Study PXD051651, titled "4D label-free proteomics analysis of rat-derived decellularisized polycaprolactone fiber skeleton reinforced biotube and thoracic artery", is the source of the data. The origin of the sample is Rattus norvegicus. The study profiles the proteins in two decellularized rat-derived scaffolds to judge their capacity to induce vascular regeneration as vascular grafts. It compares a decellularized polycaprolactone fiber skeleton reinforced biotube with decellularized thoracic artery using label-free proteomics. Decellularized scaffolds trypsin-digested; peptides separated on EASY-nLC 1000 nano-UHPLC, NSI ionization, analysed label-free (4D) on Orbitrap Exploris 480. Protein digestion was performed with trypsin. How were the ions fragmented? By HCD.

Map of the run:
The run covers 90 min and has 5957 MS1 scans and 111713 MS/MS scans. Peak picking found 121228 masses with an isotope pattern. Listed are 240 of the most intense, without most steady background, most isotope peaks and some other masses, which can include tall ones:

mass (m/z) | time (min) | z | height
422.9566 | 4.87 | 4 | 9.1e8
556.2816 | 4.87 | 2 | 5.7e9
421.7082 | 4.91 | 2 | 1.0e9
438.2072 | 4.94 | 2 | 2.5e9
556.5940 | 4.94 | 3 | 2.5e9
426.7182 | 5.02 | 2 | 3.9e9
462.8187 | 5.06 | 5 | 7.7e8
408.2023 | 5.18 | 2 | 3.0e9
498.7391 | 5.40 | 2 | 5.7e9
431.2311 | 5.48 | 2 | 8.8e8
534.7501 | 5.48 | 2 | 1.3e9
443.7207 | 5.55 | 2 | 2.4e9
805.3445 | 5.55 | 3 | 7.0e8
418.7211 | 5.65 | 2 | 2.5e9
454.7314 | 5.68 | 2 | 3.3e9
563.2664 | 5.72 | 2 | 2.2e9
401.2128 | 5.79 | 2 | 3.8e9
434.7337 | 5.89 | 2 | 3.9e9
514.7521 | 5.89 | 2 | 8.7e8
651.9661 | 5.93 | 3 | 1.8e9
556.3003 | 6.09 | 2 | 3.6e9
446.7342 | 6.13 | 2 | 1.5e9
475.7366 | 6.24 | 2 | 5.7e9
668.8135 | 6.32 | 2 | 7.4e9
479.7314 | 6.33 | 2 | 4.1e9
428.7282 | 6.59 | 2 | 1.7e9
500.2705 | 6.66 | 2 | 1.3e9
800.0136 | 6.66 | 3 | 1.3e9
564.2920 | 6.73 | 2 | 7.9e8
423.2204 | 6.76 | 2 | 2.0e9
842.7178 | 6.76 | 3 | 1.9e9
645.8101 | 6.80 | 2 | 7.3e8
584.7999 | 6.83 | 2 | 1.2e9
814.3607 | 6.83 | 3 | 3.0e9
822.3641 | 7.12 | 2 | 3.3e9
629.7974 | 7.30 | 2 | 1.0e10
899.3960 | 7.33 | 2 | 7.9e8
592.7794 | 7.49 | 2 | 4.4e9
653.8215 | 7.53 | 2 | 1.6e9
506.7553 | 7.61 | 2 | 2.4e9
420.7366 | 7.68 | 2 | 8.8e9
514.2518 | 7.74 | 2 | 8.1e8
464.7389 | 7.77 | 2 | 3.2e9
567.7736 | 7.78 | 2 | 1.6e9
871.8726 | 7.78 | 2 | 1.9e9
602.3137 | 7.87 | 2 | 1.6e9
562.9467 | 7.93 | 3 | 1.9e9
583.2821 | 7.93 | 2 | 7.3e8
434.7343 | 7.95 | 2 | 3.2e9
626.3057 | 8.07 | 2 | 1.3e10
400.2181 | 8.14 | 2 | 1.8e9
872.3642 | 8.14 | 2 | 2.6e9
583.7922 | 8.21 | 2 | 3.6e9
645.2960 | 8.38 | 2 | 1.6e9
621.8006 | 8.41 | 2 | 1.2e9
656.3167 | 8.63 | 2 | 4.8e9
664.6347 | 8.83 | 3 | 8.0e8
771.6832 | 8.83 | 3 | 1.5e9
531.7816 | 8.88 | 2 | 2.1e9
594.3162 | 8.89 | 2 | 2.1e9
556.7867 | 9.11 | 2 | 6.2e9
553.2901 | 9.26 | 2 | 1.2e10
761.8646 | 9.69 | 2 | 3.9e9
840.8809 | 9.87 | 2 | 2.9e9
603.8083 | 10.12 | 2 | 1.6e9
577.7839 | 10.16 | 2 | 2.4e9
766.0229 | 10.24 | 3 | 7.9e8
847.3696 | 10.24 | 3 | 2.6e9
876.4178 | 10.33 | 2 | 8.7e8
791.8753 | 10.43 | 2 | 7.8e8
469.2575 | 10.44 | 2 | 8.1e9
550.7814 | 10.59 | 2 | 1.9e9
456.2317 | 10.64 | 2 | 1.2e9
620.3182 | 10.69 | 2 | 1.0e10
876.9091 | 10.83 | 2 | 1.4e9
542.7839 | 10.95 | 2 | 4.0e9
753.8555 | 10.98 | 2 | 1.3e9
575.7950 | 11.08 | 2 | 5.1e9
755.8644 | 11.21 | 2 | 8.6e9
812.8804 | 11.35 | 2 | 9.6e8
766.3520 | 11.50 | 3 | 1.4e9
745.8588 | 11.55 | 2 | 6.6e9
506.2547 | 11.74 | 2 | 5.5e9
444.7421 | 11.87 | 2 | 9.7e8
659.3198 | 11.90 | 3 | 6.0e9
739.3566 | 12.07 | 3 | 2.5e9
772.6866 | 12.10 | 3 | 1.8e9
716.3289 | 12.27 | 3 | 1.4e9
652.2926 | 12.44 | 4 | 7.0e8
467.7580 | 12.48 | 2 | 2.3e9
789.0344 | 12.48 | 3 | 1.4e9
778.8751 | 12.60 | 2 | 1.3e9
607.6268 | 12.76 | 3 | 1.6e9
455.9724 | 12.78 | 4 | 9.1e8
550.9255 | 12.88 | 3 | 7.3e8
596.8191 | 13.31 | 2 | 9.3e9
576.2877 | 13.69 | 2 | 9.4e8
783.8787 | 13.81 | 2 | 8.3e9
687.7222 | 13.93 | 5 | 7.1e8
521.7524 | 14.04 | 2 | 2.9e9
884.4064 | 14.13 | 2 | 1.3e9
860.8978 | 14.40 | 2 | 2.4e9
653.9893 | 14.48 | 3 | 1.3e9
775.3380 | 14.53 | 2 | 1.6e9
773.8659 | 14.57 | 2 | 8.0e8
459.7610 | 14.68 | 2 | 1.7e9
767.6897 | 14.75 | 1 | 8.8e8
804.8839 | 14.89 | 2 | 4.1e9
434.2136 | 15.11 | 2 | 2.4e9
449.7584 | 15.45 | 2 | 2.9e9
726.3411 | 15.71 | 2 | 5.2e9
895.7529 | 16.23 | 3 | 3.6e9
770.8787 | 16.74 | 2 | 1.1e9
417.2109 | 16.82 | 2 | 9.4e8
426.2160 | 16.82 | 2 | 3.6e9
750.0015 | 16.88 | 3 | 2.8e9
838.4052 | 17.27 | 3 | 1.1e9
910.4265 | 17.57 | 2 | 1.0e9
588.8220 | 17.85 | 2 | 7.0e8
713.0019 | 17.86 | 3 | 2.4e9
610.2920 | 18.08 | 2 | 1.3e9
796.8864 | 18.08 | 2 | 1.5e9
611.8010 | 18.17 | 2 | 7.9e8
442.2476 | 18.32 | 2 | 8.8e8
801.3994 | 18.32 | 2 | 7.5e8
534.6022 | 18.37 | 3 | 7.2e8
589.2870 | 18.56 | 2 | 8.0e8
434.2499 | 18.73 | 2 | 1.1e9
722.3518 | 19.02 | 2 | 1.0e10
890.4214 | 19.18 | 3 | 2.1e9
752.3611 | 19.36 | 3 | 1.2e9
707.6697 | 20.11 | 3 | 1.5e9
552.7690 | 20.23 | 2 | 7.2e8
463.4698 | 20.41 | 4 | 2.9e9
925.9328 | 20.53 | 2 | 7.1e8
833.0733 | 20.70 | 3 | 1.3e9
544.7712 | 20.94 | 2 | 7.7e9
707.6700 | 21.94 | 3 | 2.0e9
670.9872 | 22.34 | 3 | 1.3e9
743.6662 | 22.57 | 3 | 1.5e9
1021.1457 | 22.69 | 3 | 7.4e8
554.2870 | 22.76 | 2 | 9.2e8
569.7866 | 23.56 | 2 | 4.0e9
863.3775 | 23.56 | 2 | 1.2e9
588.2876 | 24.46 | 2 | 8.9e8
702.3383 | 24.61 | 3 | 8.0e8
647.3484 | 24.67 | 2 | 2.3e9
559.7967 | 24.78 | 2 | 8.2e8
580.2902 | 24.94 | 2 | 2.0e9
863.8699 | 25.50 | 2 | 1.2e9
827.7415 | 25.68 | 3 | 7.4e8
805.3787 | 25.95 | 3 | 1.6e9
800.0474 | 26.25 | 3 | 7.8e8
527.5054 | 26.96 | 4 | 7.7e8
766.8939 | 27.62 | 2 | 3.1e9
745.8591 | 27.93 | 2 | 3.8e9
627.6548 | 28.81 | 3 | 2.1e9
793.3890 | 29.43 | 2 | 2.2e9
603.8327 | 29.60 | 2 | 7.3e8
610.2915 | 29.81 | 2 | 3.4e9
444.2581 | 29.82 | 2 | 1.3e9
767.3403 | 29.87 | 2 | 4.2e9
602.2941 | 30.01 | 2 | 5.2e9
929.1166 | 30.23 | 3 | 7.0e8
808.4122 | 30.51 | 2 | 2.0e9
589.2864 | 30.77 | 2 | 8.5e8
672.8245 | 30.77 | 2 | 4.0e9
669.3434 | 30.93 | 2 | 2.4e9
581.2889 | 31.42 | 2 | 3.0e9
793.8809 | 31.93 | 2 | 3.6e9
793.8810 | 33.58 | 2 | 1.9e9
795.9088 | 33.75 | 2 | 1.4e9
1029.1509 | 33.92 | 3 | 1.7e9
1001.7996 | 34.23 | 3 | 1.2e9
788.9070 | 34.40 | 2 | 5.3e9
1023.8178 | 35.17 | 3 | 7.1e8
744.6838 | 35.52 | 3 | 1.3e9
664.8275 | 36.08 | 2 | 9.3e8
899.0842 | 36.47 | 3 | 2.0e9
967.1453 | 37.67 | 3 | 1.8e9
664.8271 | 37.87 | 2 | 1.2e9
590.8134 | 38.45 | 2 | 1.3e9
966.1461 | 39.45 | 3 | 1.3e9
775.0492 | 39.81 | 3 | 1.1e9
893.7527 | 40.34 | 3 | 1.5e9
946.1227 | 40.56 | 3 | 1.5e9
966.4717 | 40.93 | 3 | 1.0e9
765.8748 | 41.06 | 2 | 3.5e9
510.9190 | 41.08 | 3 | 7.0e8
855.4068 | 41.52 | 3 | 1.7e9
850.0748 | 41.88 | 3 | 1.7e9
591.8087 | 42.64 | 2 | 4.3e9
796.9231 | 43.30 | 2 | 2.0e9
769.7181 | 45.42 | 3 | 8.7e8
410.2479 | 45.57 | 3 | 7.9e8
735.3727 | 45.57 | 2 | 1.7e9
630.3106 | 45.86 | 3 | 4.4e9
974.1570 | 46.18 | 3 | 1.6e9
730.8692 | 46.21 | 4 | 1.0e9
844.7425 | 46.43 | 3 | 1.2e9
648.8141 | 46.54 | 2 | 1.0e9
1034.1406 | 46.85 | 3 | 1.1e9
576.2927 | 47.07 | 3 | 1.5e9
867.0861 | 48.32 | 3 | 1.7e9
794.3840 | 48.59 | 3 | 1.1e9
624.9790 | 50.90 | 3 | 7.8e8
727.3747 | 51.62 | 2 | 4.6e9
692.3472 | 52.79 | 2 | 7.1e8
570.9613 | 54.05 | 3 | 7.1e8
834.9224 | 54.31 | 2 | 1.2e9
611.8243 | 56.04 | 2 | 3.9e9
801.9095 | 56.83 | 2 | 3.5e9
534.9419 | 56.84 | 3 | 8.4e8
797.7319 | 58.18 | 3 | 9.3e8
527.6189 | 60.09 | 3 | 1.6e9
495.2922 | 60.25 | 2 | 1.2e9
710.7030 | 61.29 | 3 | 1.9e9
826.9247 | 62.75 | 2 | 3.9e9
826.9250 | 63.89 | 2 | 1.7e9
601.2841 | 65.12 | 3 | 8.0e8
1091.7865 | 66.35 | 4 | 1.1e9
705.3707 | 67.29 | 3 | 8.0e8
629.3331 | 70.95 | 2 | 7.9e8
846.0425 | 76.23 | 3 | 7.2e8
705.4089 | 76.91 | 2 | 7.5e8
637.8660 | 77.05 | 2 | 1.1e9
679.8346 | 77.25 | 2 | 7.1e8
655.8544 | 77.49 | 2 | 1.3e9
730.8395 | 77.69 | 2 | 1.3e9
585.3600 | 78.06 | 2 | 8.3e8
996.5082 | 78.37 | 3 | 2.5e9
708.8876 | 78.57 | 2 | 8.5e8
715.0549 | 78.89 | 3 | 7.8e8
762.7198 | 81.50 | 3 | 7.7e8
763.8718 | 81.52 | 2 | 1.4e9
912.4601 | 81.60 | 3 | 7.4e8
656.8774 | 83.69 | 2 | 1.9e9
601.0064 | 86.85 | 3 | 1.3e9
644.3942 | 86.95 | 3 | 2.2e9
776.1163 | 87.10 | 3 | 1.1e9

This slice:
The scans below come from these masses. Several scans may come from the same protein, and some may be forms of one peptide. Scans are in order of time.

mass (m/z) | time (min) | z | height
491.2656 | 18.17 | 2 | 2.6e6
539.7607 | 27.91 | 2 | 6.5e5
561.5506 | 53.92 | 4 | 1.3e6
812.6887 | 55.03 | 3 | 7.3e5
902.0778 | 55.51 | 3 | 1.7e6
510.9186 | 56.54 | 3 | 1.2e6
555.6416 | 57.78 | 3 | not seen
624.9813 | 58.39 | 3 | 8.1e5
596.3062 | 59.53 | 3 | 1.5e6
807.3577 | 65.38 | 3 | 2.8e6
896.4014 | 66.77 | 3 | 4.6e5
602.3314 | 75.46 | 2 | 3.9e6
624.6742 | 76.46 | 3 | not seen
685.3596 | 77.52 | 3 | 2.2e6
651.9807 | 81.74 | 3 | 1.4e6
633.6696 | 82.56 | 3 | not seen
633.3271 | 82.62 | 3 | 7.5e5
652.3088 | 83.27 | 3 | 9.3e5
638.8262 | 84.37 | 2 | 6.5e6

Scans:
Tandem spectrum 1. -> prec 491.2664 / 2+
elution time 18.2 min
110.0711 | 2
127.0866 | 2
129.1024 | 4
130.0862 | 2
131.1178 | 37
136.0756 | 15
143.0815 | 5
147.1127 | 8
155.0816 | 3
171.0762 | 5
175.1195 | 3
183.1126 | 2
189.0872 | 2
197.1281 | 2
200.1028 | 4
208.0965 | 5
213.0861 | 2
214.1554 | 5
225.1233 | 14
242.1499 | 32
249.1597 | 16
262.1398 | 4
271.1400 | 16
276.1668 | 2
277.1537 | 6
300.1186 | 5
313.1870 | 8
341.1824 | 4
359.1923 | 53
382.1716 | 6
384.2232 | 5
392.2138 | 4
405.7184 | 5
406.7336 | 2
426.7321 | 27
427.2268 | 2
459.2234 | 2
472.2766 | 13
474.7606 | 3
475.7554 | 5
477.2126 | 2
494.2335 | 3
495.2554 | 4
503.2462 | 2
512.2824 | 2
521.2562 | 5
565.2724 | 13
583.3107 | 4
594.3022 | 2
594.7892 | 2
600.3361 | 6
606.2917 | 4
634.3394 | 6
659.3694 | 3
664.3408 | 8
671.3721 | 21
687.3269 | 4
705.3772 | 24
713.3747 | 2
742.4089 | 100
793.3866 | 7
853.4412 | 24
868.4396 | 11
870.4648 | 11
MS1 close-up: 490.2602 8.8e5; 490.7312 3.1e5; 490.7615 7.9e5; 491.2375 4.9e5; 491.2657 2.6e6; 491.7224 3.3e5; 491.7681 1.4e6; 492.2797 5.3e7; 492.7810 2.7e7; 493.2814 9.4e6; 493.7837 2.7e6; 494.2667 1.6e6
Best candidate: IYAIEGTSK (99%)
Fragment assignments: y7 = 705.38; a2 = 249.16; immonium Y = 136.08; y8 = 868.44; y1 = 147.11; y6 = 634.34; b2 = 277.15; y5 = 521.26; y4 = 392.21; y1-H2O = 129.10; y1-NH3 = 130.09; y5-H2O = 503.25

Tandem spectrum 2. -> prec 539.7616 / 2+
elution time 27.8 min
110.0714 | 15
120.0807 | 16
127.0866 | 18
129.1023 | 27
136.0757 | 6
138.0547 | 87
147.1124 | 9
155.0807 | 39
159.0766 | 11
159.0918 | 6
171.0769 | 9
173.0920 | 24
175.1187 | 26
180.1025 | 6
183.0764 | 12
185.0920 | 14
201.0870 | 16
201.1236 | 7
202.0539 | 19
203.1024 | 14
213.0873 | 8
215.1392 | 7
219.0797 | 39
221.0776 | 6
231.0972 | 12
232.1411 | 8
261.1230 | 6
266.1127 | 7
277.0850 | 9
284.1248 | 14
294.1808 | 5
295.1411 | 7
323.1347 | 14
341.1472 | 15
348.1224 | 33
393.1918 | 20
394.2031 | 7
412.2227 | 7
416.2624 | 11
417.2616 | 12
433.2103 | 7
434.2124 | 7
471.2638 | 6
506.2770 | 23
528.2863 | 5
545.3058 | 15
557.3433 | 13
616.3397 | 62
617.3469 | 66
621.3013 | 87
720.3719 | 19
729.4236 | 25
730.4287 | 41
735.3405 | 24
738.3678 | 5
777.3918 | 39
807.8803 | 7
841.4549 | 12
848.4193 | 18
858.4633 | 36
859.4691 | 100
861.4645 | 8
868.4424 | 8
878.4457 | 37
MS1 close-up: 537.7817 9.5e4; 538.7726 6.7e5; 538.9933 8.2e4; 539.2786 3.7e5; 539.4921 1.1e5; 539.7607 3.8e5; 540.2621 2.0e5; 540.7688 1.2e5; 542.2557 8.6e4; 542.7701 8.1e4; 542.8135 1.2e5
Best candidate: EATGVDISMR (99%)
Fragment assignments: y5 = 621.30; y7 = 777.39; y8 = 878.45; y1 = 175.12; a2 = 173.09; y4 = 506.28; y3 = 393.19; y6 = 720.37; b2 = 201.09; b4-H2O = 341.15; b3-H2O = 284.12; b2-H2O = 183.08
Likely interfering peptide: AM[+15.9949]EIAEALGR, charge 2, m/z 538.77; its peaks: b2 = 219.08; y2 = 232.14; b3 = 348.12; y4 = 416.26; y5 = 545.31; y6 = 616.34; y7 = 729.42; y8 = 858.46

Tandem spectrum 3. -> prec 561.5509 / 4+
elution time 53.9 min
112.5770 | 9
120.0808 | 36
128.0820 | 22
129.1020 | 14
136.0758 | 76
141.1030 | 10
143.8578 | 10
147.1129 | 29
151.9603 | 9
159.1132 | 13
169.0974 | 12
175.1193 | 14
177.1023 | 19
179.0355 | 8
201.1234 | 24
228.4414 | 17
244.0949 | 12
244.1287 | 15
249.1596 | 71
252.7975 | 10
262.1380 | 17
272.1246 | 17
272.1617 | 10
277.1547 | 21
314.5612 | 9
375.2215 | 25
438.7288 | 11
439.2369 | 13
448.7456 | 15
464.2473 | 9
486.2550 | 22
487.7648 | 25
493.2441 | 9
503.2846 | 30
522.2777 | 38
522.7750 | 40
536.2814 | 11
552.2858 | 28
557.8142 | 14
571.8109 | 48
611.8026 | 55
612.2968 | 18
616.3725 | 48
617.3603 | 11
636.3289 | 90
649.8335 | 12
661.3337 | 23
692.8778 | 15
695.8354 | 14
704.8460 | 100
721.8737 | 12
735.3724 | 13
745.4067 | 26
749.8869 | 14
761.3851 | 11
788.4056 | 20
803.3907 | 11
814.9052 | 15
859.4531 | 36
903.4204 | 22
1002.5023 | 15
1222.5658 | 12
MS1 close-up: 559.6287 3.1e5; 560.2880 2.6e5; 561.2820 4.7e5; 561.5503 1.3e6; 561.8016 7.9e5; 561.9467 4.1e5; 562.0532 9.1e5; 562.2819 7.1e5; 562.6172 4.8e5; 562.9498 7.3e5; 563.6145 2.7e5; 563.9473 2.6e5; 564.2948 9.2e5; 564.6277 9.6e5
Best candidate: APHKPHEVFVELNELQLDK (99%)
Fragment assignments: b11++ = 636.33; y5 = 616.37; b10++ = 571.81; b9++ 13C = 522.78; b9++ = 522.28; immonium F = 120.08; y7 = 859.45; y4 = 503.28; y1 = 147.11; y6 = 745.41; y3 = 375.22; y4-NH3 = 486.26; y13++ = 788.41; y2 = 262.14; b8++ = 448.75; y2-H2O = 244.13; b12++ = 692.88; y1-H2O = 129.10; b13++ = 749.89; b2 = 169.10; a2 = 141.10

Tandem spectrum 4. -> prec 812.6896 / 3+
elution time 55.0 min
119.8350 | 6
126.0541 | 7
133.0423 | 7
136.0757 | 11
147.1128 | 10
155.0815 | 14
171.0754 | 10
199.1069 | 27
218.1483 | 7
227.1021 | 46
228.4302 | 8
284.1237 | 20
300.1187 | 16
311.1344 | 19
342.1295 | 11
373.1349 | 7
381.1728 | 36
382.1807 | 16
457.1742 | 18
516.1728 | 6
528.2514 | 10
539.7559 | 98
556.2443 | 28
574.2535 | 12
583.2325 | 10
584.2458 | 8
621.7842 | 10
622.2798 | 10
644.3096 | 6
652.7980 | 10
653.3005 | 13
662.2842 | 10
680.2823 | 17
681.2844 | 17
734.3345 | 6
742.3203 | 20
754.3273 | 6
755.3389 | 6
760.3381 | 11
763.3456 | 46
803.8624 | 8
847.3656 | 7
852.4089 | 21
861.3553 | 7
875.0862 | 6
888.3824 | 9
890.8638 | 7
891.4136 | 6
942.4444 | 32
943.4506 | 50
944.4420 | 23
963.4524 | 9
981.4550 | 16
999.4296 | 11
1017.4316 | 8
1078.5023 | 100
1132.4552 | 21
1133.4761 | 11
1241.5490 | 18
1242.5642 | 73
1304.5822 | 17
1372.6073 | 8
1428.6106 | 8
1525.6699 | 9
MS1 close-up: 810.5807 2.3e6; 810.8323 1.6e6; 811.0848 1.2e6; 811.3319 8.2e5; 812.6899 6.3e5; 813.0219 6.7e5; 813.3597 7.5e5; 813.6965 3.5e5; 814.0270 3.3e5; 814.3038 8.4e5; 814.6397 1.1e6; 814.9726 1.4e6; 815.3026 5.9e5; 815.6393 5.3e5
Best candidate: EPTM[+15.9949]VWQEDPEPEDENLYAK (99%)
Fragment assignments: y9 = 1078.50; y9++ = 539.76; b2 = 227.10; b5-H2O = 556.24; a2 = 199.11; y7 = 852.41; b9 = 1132.46; b6-H2O = 742.32; b4-H2O = 457.17; y11 = 1304.58; y8 = 981.46; y11++ 13C = 653.30; b5 = 574.25; b8-H2O = 999.43; EDP internal = 342.13; b6 = 760.34; immonium Y = 136.08; y1 = 147.11; y11++ = 652.80; y8-H2O = 963.45; b7 = 888.38; b8 = 1017.43; y2 = 218.15; QED internal = 373.13

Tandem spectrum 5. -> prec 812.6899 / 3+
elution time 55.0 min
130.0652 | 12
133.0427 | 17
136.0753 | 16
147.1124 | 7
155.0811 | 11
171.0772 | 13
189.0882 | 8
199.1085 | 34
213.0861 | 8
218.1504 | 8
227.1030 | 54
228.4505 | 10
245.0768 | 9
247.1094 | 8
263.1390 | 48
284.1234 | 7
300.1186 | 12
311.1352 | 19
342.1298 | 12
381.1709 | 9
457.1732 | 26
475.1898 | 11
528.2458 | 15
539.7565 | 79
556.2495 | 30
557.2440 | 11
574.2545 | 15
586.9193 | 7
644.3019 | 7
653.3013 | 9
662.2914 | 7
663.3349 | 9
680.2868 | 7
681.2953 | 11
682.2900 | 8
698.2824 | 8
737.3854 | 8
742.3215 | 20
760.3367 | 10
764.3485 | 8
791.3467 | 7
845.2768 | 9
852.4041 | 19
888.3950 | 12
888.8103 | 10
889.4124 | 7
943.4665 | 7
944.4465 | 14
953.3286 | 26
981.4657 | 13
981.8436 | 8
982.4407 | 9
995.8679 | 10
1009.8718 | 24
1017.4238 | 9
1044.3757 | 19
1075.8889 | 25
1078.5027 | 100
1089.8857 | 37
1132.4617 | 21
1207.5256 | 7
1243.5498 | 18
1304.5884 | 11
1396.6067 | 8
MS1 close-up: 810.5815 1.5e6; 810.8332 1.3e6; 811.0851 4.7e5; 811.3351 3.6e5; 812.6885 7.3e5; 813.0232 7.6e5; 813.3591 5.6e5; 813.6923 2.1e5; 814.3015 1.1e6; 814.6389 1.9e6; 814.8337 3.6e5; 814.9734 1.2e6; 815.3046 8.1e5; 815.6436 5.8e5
Same precursor as scan 4 and at about the same time. The peaks in common include that scan's b9, y1, y2, y7, y8, y9, y9++ and y11.
Best candidate: EPTM[+15.9949]VWQEDPEPEDENLYAK (99%)
Fragment assignments: y9 = 1078.50; y9++ = 539.76; b2 = 227.10; a2 = 199.11; b5-H2O = 556.25; b4-H2O = 457.17; b9 = 1132.46; b6-H2O = 742.32; y7 = 852.40; immonium Y = 136.08; b5 = 574.25; y8 = 981.47; b7 = 888.40; EDP internal = 342.13; y11 = 1304.59; b4 = 475.19; b6 = 760.34; b8 = 1017.42; ED internal = 245.08; M[+15.9949]V internal = 247.11; DP internal = 213.09; y6 = 737.39; y2 = 218.15; y11-NH3++ = 644.30; y1 = 147.11; y10 = 1207.53

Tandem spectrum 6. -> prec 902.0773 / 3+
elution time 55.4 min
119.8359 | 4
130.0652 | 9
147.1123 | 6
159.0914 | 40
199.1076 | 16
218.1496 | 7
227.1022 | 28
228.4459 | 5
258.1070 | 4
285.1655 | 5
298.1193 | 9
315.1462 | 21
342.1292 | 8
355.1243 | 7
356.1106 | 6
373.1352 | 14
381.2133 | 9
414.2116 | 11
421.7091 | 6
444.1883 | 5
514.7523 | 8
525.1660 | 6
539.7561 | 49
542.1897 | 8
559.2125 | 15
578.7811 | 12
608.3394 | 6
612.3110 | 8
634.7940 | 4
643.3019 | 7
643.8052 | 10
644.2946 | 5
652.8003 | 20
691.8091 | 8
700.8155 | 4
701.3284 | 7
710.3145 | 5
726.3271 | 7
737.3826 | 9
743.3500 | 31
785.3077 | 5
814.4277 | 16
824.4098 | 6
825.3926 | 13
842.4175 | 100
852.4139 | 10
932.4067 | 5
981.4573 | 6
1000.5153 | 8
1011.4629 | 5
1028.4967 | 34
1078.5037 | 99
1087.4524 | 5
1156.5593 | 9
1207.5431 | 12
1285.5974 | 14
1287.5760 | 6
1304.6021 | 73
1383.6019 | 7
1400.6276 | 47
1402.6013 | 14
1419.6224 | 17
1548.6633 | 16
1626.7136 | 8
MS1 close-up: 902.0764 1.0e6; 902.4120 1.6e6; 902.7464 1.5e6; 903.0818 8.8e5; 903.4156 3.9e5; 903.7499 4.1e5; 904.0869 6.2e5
Compared with scan 5, the neutral mass is about 268.16 Da heavier. The peaks in common include that scan's y2, y6, y7, y8, y9, y9++, y10 and y11. Moved by the same mass: scan 5's b4 to 743.35 (b6 here), b5 to 842.42 (b7 here), b6 to 1028.50 (b8 here), b7 to 1156.56 (b9 here), b8 to 1285.60 (b10 here).
Best candidate: QREPTMVWQEDPEPEDENLYAK (99%)
Fragment assignments: b7 = 842.42; y9 = 1078.50; y11 = 1304.60; y9++ = 539.76; b11 = 1400.63; immonium W = 159.09; b8 = 1028.50; b6 = 743.35; EP internal = 227.10; WQ internal = 315.15; y11++ = 652.80; y12 = 1419.62; PT internal = 199.11; y13 = 1548.66; a7 = 814.43; WQED internal = 559.21; QED internal = 373.14; y12-NH3 = 1402.60; b10 = 1285.60; b7-NH3 = 825.39; b9++ = 578.78; y10 = 1207.54; b3 = 414.21; y7 = 852.41; y11-H2O++ = 643.81; y6 = 737.38; y3 = 381.21; b9 = 1156.56; EDP internal = 342.13; b13 = 1626.71; b8++ = 514.75; b11-H2O++ = 691.81; b5 = 612.31; b11-NH3 = 1383.60; b10++ = 643.30; y2 = 218.15; b6-NH3 = 726.33; QED-H2O internal = 355.12; y11-NH3 = 1287.58; y8 = 981.46; b7-H2O = 824.41; y5 = 608.34; y1 = 147.11; b7++ = 421.71; y11-NH3++ = 644.29; WQE internal = 444.19; b2 = 285.17; b8-NH3 = 1011.46; y12++ = 710.31; b10-NH3++ = 634.79; QE internal = 258.11; b11++ = 700.82

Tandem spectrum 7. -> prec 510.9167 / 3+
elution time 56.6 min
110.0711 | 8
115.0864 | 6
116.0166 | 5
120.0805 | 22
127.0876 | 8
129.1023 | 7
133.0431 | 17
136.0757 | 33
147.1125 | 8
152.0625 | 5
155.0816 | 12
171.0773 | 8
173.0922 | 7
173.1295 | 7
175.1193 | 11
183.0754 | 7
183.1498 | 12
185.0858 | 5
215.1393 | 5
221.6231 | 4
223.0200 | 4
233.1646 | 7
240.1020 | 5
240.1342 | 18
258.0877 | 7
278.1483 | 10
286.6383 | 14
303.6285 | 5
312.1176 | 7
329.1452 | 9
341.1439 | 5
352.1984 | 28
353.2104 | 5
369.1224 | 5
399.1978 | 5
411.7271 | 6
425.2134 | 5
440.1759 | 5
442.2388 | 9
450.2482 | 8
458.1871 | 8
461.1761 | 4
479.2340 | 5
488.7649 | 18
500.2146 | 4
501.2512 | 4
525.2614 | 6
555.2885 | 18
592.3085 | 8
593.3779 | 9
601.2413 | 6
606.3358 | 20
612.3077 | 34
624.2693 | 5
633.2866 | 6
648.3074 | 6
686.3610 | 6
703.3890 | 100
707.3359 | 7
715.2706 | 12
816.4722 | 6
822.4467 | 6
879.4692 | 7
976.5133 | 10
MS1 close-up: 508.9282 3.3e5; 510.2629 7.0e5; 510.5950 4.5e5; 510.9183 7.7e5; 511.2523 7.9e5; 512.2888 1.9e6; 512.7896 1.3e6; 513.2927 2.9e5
Best candidate: EAEQPC[+57.0215]LPGVQFR (99%)
Fragment assignments: y6 = 703.39; y6++ = 352.20; immonium F = 120.08; y5 = 606.34; immonium C(cam) = 133.04; b6 = 715.27; PG internal = 155.08; y1 = 175.12; y8 = 976.51; AEQ internal = 329.15; PG-CO internal = 127.09; y3 = 450.25; b4 = 458.19; b3-H2O = 312.12; b2-H2O = 183.08; a2 = 173.09; y6-NH3 = 686.36; y7 = 816.47; b4-H2O = 440.18

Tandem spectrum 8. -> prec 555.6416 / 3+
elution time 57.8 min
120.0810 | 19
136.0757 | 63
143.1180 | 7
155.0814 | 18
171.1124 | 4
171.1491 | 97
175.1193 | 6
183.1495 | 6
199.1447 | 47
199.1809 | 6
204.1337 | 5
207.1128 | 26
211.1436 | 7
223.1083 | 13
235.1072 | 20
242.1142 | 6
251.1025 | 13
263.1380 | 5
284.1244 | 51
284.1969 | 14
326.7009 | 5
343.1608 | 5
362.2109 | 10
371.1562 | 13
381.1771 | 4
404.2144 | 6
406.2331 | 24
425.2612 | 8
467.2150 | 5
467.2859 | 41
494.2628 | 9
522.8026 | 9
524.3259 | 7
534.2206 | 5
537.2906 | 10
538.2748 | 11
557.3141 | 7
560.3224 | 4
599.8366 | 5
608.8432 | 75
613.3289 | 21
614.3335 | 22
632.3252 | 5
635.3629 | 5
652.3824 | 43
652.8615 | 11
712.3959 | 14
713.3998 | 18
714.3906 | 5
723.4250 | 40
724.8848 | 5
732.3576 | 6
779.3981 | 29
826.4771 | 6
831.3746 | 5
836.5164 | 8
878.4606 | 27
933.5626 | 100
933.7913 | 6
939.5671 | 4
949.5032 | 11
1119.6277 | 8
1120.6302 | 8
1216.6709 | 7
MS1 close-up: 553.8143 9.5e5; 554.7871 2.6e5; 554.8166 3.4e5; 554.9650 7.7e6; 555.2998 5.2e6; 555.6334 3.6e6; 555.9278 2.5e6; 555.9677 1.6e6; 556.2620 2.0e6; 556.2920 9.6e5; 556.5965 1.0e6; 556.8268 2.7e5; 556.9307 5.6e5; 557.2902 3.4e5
Best candidate: VVYSPGEPLAGAVHLR (99%)
Fragment assignments: y9 = 933.56; a2 = 171.15; y12++ = 608.84; immonium Y = 136.08; PGE internal = 284.12; b2 = 199.14; y6 = 652.38; y9++ = 467.29; y7 = 723.43; PG internal = 155.08; YS internal = 251.10; SPGE internal = 371.16; YS-CO internal = 223.11; b3 = 362.21; y10-H2O++ = 522.80; PGEPL internal = 494.26; y11 13C = 1120.63; y11 = 1119.63; y8 = 836.52; y3 = 425.26; y12 = 1216.67; y4 = 524.33; PL internal = 211.14; AV-CO internal = 143.12; PL-CO internal = 183.15; SPG internal = 242.11; y1 = 175.12; b7 = 732.36; y12-H2O++ = 599.84; VY internal = 263.14; y6++ = 326.70; y14-H2O++ = 724.88; y6-NH3 = 635.36; PGEP internal = 381.18; AV internal = 171.11; y11++ = 560.32

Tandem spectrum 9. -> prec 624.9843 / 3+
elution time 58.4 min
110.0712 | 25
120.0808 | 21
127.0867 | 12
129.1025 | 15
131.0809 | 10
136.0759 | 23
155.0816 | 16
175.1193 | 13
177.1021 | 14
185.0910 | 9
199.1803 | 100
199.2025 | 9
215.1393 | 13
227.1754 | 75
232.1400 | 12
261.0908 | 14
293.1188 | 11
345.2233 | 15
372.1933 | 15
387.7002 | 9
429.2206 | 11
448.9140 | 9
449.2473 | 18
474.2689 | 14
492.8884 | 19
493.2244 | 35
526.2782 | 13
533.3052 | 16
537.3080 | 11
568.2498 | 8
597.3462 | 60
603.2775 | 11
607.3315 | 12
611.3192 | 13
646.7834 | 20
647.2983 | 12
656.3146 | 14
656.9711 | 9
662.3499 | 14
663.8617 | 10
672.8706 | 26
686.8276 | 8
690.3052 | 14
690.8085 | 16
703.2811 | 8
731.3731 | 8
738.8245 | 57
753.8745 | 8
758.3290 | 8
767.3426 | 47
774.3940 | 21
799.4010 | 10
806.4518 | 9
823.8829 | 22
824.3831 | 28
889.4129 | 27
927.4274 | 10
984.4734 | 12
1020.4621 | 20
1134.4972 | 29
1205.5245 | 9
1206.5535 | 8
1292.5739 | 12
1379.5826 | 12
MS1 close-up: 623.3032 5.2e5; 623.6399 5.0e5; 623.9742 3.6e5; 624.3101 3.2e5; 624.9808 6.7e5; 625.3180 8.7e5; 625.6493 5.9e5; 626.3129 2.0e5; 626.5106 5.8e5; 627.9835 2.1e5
Best candidate: LLLGPSSANMDYHEIGR (90%)
Fragment assignments: a2 = 199.18; b2 = 227.18; y13++ = 738.82; y14++ = 767.34; y9 = 1134.50; y15++ 13C = 824.38; y7 = 889.41; immonium H = 110.07; immonium Y = 136.08; y15++ = 823.88; y6 = 774.39; y11++ = 646.78; y8 = 1020.46; y12++ 13C = 690.81; GP internal = 155.08; y3 = 345.22; y4 = 474.27; y12++ = 690.31; y5 = 611.32; y1 = 175.12; y12 = 1379.58; GP-CO internal = 127.09; y11 = 1292.57; y2 = 232.14; y10++ = 603.28; y10 = 1205.52; y6++ = 387.70; PS internal = 185.09; y14-H2O++ = 758.33

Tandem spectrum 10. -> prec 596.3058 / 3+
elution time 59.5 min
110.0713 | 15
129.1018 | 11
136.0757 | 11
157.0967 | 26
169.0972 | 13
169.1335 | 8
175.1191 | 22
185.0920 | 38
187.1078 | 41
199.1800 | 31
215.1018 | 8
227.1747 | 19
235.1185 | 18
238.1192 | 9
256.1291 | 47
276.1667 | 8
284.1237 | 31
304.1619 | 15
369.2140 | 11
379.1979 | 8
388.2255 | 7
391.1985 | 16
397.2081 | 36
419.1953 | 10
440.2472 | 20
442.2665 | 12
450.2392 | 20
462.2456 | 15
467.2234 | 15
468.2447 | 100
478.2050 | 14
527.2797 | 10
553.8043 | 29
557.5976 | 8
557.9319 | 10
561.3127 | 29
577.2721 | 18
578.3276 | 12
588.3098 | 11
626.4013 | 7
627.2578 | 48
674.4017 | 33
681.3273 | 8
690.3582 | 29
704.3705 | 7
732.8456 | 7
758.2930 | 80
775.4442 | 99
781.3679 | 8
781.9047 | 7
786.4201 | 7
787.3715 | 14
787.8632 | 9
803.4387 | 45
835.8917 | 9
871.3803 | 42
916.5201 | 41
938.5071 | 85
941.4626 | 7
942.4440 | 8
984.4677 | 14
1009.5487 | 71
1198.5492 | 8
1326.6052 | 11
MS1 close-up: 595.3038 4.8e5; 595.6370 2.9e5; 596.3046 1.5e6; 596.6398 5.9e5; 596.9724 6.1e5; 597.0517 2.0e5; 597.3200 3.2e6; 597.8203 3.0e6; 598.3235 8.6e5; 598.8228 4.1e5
Best candidate: ILPHQDVLIMC[+57.0215]YER (99%)
Fragment assignments: a7 = 775.44; y5 = 758.29; y4 = 627.26; b7 = 803.44; y6 = 871.38; b8 = 916.52; a2 = 199.18; PHQDVL internal = 690.36; y1 = 175.12; b2 = 227.17; PHQDV internal = 577.27; y2 = 304.16; y3 = 467.22; immonium H = 110.07; y7 = 984.47; PHQD internal = 478.21; y10 = 1326.61; immonium Y = 136.08; y9 = 1198.55; b6 = 704.37; b7-NH3 = 786.42

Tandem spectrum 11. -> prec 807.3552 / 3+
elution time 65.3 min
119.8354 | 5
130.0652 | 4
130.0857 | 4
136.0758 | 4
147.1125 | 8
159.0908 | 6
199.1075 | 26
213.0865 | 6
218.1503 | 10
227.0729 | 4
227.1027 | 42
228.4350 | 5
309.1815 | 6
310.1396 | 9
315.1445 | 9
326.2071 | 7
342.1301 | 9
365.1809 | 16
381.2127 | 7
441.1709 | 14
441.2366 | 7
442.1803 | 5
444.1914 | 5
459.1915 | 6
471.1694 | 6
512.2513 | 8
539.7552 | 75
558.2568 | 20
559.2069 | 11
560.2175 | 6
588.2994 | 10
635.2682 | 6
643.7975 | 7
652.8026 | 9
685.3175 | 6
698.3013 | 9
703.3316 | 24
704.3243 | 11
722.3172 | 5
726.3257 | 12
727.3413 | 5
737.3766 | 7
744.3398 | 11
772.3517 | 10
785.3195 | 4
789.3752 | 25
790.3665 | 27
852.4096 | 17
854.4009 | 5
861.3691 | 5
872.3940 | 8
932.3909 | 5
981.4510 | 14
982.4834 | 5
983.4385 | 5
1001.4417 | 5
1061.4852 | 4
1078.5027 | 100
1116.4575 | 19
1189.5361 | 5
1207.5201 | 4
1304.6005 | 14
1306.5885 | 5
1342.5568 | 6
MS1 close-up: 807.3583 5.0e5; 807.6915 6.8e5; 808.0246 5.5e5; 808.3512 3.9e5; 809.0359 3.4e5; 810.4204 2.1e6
Against scan 4, the neutral mass is about 16.00 Da lighter. The peaks in common include that scan's y1, y2, y7, y8, y9, y9++, y11 and y11++. Shifted by that mass: that scan's b5 to 558.26, b6 to 744.34, b7 to 872.39, b8 to 1001.44, b9 to 1116.46.
Best candidate: EPTMVWQEDPEPEDENLYAK (98%)
Fragment assignments: y9 = 1078.50; y9++ = 539.76; b2 = 227.10; a2 = 199.11; b5 = 558.26; b9 = 1116.46; y7 = 852.41; y11 = 1304.60; y8 = 981.45; b6-H2O = 726.33; b6 = 744.34; y2 = 218.15; y11++ = 652.80; EDP internal = 342.13; PEDENL internal = 698.30; b3-H2O = 310.14; WQ internal = 315.14; y1 = 147.11; b7 = 872.39; y11-H2O++ = 643.80; y3 = 381.21; y6 = 737.38; immonium W = 159.09; b4 = 459.19; b11 = 1342.56; EDPE internal = 471.17; DP internal = 213.09; b8-H2O = 983.44; b8 = 1001.44; y10-H2O = 1189.54; immonium Y = 136.08; y9-NH3 = 1061.49; y1-NH3 = 130.09

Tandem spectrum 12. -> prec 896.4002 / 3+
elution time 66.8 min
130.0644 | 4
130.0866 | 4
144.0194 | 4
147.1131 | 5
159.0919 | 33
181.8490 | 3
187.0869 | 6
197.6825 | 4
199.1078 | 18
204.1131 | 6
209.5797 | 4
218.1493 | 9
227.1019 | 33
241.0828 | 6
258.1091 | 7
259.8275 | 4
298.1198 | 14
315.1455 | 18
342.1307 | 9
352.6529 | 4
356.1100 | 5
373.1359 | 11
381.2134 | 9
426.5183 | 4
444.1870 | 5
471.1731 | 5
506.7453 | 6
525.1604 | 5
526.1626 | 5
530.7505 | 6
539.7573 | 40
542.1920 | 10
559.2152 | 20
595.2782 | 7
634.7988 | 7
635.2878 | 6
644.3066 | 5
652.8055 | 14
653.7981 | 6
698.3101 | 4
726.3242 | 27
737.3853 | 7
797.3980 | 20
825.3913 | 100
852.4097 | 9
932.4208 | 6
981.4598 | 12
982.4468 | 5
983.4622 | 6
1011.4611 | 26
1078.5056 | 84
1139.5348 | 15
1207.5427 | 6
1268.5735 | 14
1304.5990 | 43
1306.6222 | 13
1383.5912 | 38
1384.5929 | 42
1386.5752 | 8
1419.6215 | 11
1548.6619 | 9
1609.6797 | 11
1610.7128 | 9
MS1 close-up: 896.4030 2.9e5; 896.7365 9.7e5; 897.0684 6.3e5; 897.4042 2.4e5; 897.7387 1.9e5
Against scan 6, this peptide measures about 17.03 Da lighter. The peaks in common include that scan's y8, y9, y9++, y10, y11, y11++, y12 and y13. Shifted by that mass: scan 6's b5 to 595.28, b6 to 726.32, b7 to 825.39, b8 to 1011.46, b9 to 1139.53.
Best candidate: [-17.0265]-QREPTMVWQEDPEPEDENLYAK (99%)
Fragment assignments: b7 = 825.39; y9 = 1078.51; y11 = 1304.60; b11 13C = 1384.59; y9++ = 539.76; b11 = 1383.59; EP internal = 227.10; immonium W = 159.09; b6 = 726.32; b8 = 1011.46; a7 = 797.40; WQED internal = 559.22; WQ internal = 315.15; PT internal = 199.11; b9 = 1139.53; y11++ = 652.81; b10 = 1268.57; y8 = 981.46; QED internal = 373.14; b13 = 1609.68; y12 = 1419.62; y2 = 218.15; y7 = 852.41; EDP internal = 342.13; y3 = 381.21; y13 = 1548.66; b10++ = 634.80; b5 = 595.28; y6 = 737.39; QE internal = 258.11; y10 = 1207.54; y9-H2O++ = 530.75; WQE internal = 444.19; y1 = 147.11; EDPE internal = 471.17; y1-NH3 = 130.09

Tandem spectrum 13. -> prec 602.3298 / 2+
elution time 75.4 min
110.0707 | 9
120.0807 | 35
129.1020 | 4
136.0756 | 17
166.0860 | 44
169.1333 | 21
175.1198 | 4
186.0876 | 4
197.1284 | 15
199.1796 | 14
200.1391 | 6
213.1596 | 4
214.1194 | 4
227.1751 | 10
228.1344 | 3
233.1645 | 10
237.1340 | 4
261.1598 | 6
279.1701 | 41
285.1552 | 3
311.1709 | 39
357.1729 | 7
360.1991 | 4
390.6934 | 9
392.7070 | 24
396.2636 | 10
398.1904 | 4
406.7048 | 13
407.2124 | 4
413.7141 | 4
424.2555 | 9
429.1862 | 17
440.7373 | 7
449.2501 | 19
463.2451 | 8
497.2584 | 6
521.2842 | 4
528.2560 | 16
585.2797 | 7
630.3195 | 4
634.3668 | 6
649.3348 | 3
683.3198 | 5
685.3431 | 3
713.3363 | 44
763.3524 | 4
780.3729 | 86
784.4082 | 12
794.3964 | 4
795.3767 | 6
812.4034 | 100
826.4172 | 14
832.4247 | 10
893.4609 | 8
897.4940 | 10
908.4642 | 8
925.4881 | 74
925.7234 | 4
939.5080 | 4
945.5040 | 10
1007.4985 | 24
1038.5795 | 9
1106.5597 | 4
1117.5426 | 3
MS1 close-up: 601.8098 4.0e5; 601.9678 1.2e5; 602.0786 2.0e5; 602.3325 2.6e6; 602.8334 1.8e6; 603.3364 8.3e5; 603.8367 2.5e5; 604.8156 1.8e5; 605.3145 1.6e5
Best candidate: YQHVGQVLLF (99%)
Fragment assignments: b7 = 812.40; b8 = 925.49; y1 = 166.09; b6 = 713.34; y2 = 279.17; immonium F = 120.08; b3 = 429.19; immonium Y = 136.08; b4 = 528.26; LL-CO internal = 199.18; b7++ = 406.70; a7 = 784.41; a8 = 897.49; LL internal = 227.18; b9 = 1038.58; immonium H = 110.07; b8-NH3 = 908.46; b8++ = 463.25; b5 = 585.28; b6++ = 357.17; y2-H2O = 261.16; QV-CO internal = 200.14; b7-NH3 = 795.38; VL internal = 213.16; b7-NH3++ = 398.19; HV internal = 237.13; b7-H2O = 794.40; GQ internal = 186.09; VGQ internal = 285.16; a6 = 685.34; QV internal = 228.13

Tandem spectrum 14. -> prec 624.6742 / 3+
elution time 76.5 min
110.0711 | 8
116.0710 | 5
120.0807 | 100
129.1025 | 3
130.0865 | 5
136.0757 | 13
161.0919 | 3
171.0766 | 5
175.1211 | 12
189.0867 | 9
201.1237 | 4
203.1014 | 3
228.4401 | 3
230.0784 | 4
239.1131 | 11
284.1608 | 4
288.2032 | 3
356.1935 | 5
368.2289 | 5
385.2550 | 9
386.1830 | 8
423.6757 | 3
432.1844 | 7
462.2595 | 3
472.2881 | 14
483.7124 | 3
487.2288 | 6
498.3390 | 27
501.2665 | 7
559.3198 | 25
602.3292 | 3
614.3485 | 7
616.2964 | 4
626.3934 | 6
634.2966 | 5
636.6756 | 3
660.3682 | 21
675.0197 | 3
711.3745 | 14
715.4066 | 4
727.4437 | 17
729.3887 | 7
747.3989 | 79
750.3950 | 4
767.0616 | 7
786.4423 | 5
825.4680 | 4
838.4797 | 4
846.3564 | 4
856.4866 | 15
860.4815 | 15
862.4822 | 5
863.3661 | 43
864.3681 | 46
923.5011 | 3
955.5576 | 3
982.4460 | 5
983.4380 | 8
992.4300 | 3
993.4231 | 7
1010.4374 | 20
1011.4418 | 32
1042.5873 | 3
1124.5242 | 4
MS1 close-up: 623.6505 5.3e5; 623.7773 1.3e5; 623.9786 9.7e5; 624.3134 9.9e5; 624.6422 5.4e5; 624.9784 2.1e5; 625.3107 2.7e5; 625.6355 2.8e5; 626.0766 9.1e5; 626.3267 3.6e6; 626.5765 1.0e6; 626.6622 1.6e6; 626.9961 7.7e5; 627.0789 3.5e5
Best candidate: STLQAISESVETQPLLR (95%)
Fragment assignments: y4 = 498.34; y6 = 727.44; y7 = 856.49; y1 = 175.12; b2 = 189.09; b5 = 501.27; b6 = 614.35; y5 = 626.39; b2-H2O = 171.08; b3-H2O = 284.16; y7-H2O = 838.48; y2 = 288.20; y8 = 955.56; a2 = 161.09; y9 = 1042.59
Likely interfering peptide: THFTFNDFISTSSPLR, charge 3, m/z 623.97; its peaks: b2 = 239.11; y3 = 385.26; b3 = 386.18; y4 = 472.29; b4 = 487.23; y5 = 559.32; b5 = 634.30; y6 = 660.37; y7 = 747.40; y8 = 860.48; b7 = 863.37; b8 = 1010.44

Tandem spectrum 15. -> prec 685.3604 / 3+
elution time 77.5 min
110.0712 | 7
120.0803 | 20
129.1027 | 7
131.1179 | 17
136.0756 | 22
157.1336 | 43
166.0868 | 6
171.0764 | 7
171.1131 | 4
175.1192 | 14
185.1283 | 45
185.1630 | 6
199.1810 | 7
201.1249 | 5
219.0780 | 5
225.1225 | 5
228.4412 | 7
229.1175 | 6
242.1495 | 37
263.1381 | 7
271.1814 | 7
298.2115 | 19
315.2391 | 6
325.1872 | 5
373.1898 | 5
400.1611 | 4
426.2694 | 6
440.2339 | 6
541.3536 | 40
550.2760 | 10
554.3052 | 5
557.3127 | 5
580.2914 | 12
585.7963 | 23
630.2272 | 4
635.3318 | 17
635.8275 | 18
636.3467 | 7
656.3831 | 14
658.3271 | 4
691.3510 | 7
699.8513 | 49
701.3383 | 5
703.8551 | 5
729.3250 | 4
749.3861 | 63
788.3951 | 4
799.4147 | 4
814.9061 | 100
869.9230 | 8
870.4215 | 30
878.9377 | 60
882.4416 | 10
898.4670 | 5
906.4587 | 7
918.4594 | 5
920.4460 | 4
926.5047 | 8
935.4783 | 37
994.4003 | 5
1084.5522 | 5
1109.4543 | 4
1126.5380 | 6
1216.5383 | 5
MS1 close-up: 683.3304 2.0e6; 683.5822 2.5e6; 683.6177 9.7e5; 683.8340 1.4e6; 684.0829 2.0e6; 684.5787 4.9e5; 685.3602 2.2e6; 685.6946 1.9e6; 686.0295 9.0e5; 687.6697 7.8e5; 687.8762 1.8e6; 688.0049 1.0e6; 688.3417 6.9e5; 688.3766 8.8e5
Best candidate: ALLQMVEVAGAAEDDPLRR (99%)
Fragment assignments: y15++ = 814.91; y14++ = 749.39; y16++ = 878.94; y13++ = 699.85; b2 = 185.13; a2 = 157.13; y4 = 541.35; LQ internal = 242.15; y17++ = 935.48; y16-NH3++ = 870.42; y11++ = 585.80; b3 = 298.21; y12++ 13C = 635.83; y12++ = 635.33; y1 = 175.12; b6 = 656.38; y10++ = 550.28; y7-H2O = 882.44; y16-H2O++ = 869.92; y4++ = 271.18; VE internal = 229.12; b4 = 426.27; b5 = 557.31; VE-CO internal = 201.12; LQM internal = 373.19; VA internal = 171.11

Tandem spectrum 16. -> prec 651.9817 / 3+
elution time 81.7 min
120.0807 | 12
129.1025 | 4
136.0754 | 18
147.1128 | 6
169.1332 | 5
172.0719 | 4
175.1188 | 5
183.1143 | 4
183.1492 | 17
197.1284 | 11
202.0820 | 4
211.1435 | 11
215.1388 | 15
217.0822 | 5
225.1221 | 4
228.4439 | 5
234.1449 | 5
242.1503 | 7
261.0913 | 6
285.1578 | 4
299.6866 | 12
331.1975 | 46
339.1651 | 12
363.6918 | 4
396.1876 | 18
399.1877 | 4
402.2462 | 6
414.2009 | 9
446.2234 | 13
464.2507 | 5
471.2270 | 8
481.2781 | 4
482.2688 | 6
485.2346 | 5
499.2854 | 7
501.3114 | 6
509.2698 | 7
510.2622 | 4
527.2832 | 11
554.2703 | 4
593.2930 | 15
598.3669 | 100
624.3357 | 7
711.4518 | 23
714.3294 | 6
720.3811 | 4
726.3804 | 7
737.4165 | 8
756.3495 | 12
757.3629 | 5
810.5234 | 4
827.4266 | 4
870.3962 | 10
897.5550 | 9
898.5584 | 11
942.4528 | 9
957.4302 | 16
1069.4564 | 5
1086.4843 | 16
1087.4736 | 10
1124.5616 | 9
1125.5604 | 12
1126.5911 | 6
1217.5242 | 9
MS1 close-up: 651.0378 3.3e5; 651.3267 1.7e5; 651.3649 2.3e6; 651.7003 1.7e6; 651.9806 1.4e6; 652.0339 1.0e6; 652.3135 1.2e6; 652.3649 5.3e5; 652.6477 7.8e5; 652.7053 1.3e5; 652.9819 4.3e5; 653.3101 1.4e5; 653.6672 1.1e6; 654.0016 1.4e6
Best candidate: ELNGLPIMESNYFDPSK (99%)
Fragment assignments: y3 = 331.20; b4-H2O = 396.19; immonium Y = 136.08; LP-CO internal = 183.15; y8 = 957.43; y9 = 1086.48; y5 = 593.29; a2 = 215.14; y4 = 446.22; immonium F = 120.08; b3-H2O = 339.17; y6 = 756.35; LP internal = 211.14; b5 = 527.28; y7 = 870.40; b4 = 414.20; y10 = 1217.52; b7 = 737.42; PIME internal = 471.23; b6 = 624.34; a5 = 499.29; b5-H2O = 509.27; ME internal = 261.09; y12++ = 714.33; y1 = 147.11; ES internal = 217.08; y2 = 234.14; y9-NH3 = 1069.46; LNG internal = 285.16; NG internal = 172.07; SN internal = 202.08; b2-H2O = 225.12; y1-H2O = 129.10
Likely interfering peptide: IQNQLQTDLSVIPVINR, charge 3, m/z 651.04; its peaks: y1 = 175.12; b2 = 242.15; y3 = 402.25; y4 = 501.31; y5 = 598.37; y6 = 711.45; y7 = 810.52; y8 = 897.56

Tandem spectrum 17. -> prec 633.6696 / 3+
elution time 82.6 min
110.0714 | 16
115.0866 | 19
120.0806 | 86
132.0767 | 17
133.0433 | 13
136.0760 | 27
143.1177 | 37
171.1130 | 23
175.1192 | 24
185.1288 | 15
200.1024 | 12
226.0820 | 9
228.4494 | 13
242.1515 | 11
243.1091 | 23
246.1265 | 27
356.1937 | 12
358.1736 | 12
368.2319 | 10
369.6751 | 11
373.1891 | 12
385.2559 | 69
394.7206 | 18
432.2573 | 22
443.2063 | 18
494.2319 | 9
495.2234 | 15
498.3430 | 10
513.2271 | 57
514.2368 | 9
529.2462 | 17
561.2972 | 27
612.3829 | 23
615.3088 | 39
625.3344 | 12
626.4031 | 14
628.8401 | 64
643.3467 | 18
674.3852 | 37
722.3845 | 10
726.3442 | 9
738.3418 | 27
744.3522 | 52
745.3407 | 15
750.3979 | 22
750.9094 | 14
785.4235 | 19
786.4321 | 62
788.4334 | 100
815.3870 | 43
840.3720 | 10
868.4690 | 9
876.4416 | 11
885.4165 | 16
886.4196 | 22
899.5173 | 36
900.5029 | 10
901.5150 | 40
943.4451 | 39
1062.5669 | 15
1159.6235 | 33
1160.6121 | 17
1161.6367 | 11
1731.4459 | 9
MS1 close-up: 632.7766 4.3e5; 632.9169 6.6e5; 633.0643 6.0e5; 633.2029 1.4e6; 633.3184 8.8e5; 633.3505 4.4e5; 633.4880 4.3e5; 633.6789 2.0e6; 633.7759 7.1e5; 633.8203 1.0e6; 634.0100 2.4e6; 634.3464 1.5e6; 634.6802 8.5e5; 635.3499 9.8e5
Best candidate: ALLQMVEVAGAAEDDPLR with an M+1 precursor (90%)
Fragment assignments: y3 = 385.26; b7 13C = 786.43; y6 = 744.35; y7 = 815.39; y9 = 943.45; y5 = 615.31; y1 = 175.12; y8 = 886.42; b7 = 785.42; b2 = 185.13; LQM internal = 373.19; AGA internal = 200.10; y3-NH3 = 368.23; y6-H2O = 726.34

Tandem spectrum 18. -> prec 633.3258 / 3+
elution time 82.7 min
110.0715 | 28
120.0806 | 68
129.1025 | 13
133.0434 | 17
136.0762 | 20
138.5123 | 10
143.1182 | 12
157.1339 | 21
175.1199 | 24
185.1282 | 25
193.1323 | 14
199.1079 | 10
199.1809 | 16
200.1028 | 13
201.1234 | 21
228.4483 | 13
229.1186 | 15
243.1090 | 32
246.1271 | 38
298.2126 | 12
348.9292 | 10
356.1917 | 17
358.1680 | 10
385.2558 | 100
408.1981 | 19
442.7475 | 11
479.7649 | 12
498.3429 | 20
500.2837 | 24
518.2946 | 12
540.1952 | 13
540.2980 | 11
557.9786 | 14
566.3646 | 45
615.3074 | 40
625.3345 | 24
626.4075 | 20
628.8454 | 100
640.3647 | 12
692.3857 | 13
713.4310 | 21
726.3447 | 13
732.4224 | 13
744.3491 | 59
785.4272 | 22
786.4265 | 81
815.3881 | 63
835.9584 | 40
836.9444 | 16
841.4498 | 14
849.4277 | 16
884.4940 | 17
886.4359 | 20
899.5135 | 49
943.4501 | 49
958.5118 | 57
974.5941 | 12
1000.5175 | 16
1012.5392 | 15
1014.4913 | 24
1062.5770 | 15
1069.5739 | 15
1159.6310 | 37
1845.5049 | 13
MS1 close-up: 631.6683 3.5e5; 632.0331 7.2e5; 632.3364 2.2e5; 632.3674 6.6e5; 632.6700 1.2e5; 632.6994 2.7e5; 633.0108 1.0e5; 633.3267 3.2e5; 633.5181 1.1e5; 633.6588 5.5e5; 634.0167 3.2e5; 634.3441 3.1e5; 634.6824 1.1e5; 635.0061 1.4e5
Relative to scan 15, this peptide measures about 156.10 Da lighter. Shared peaks include that scan's b2, b3 and y1. Shifted by that mass, divided by the ion's charge: scan 15's y4 to 385.26 (y3 here), y4++ to 193.13 (y3++ here).
Best candidate: ALLQMVEVAGAAEDDPLR (99%)
Fragment assignments: y3 = 385.26; y7 = 815.39; y6 = 744.35; y9 = 943.45; y5 = 615.31; b2 = 185.13; y10 = 1014.49; y4 = 500.28; y1 = 175.12; b7 = 785.43; a2 = 157.13; y8 = 886.44; y7++ = 408.20; b8 = 884.49; b10 = 1012.54; y3++ = 193.13; y6-H2O = 726.34; AGA internal = 200.10; b3 = 298.21

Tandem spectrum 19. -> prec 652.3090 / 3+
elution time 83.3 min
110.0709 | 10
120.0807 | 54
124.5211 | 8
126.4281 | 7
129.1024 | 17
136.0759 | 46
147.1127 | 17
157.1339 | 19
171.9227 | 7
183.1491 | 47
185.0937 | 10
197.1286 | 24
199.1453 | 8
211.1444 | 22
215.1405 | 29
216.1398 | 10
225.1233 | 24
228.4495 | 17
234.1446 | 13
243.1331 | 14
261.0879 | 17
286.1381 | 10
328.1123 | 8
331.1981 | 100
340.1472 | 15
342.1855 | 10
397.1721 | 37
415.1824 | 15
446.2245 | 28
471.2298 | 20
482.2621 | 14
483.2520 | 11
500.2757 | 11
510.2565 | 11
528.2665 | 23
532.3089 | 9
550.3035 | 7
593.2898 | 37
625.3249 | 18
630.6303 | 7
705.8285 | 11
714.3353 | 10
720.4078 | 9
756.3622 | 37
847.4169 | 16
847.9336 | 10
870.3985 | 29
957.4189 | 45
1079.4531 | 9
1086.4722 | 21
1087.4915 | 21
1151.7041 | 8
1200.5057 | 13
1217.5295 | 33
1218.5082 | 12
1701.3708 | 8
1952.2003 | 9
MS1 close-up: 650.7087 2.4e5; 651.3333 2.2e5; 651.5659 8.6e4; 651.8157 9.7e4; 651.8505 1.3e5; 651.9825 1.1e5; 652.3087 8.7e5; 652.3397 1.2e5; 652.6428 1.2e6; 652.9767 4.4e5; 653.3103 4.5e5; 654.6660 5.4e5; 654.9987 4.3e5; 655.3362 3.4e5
Against scan 16, the neutral mass is about 0.98 Da heavier. The peaks in common include scan 16's y2, y3, y4, y5, y6, y7, y9 and y12++. Moved by the same mass: that scan's b4 to 415.18, b5 to 528.27, b6 to 625.32.
Best candidate: ELN[+0.9840]GLPIMESNYFDPSK (98%)
Fragment assignments: y3 = 331.20; immonium F = 120.08; LP-CO internal = 183.15; immonium Y = 136.08; y6 = 756.36; y5 = 593.29; b4-H2O = 397.17; a2 = 215.14; y7 = 870.40; y4 = 446.22; b2-H2O = 225.12; b5 = 528.27; LP internal = 211.14; y9 = 1086.47; PIME internal = 471.23; b6 = 625.32; ME internal = 261.09; y1 = 147.11; y1-H2O = 129.10; b3-H2O = 340.15; b4 = 415.18; b2 = 243.13; y2 = 234.14; b5-H2O = 510.26; y12++ = 714.34; PS internal = 185.09; LN[+0.9840]G internal = 286.14; PIM internal = 342.19

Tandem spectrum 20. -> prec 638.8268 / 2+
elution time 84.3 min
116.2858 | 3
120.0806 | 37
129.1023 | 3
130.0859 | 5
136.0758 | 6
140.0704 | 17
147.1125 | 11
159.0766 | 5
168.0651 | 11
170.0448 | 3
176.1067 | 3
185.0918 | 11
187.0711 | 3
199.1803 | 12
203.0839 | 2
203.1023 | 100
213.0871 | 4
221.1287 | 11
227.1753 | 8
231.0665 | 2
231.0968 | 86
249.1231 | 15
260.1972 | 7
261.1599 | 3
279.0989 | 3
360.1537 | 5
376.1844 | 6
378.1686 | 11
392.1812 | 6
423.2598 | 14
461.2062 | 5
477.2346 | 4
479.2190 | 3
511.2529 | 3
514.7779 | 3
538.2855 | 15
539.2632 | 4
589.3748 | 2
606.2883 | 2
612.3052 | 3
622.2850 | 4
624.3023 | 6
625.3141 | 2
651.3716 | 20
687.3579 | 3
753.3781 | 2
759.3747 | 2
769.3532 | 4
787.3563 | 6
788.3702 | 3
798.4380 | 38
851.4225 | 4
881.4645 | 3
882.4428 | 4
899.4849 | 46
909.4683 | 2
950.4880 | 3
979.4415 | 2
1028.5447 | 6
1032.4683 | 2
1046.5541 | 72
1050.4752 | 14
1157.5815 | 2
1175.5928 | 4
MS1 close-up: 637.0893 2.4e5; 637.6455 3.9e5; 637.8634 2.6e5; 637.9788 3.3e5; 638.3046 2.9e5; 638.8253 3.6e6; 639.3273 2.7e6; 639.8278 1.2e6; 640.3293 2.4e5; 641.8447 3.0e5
Best candidate: TEFTFLDYIK (99%)
Fragment assignments: a2 = 203.10; b2 = 231.10; y8 = 1046.55; y7 = 899.48; y6 = 798.44; immonium F = 120.08; y5 = 651.37; y4 = 538.29; FT internal = 249.12; y3 = 423.26; y1 = 147.11; FT-CO internal = 221.13; b3 = 378.17; y2 = 260.20; y8-H2O = 1028.54; immonium Y = 136.08; LDY internal = 392.18; FLD internal = 376.18; b3-H2O = 360.15; y1-NH3 = 130.09; b4-H2O = 461.21; TFLD internal = 477.23; y9 = 1175.59; b2-H2O = 213.09; y1-H2O = 129.10; DY internal = 279.10; FL internal = 261.16; y8-H2O++ = 514.78; y9-H2O = 1157.58

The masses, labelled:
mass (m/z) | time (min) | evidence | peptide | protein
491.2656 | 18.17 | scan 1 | IYAIEGTSK | Itgal
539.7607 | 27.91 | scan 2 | EATGVDISMR | Adcy7
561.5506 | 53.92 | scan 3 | APHKPHEVFVELNELQLDK | Slc4a2
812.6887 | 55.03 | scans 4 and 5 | EPTM[+15.9949]VWQEDPEPEDENLYAK | Ndufb11
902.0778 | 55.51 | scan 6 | QREPTMVWQEDPEPEDENLYAK | Ndufb11
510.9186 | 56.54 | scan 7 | EAEQPC[+57.0215]LPGVQFR | Itgal
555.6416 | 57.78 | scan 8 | VVYSPGEPLAGAVHLR | Arrdc1
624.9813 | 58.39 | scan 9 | LLLGPSSANMDYHEIGR | Slc4a2
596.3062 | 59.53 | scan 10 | ILPHQDVLIMC[+57.0215]YER | Sfrp4
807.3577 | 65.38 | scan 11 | EPTMVWQEDPEPEDENLYAK | Ndufb11
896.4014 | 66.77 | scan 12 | [-17.0265]-QREPTMVWQEDPEPEDENLYAK | Ndufb11
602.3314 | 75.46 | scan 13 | YQHVGQVLLF | Itgal
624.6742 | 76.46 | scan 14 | STLQAISESVETQPLLR | Adcy7
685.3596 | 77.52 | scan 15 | ALLQMVEVAGAAEDDPLRR | Slc4a2
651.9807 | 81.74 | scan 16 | ELNGLPIMESNYFDPSK | Ndufb11
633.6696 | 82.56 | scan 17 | ALLQMVEVAGAAEDDPLR with an M+1 precursor | Slc4a2
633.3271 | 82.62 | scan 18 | ALLQMVEVAGAAEDDPLR | Slc4a2
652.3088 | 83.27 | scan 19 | ELN[+0.9840]GLPIMESNYFDPSK | Ndufb11
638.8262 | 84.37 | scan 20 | TEFTFLDYIK | Itgal

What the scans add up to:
- Scans 1, 7, 13 and 20: 4 peptides of Integrin subunit alpha L (Itgal, F1LP44). These scans cover residues 200-209, 328-336, 424-433 and 1004-1016 of its 1161 residues.
- Scans 2 and 14: 2 peptides of Adenylate cyclase type 7 (Adcy7, F1LQT1). These scans cover residues 365-374 and 653-669 of its 1100 residues.
- Scans 3, 9, 15, 17 and 18: 4 peptides of Anion exchange protein 2 (Slc4a2, P23347). These scans cover residues 313-331, 555-571 and 656-674 of its 1234 residues.
- Scans 4, 5, 6, 11, 12, 16 and 19: 3 peptides of NADH dehydrogenase [ubiquinone] 1 beta subcomplex subunit 11, mitochondrial (Ndufb11, A6JZT7). These scans cover residues 46-67 and 128-144 of its 151 residues.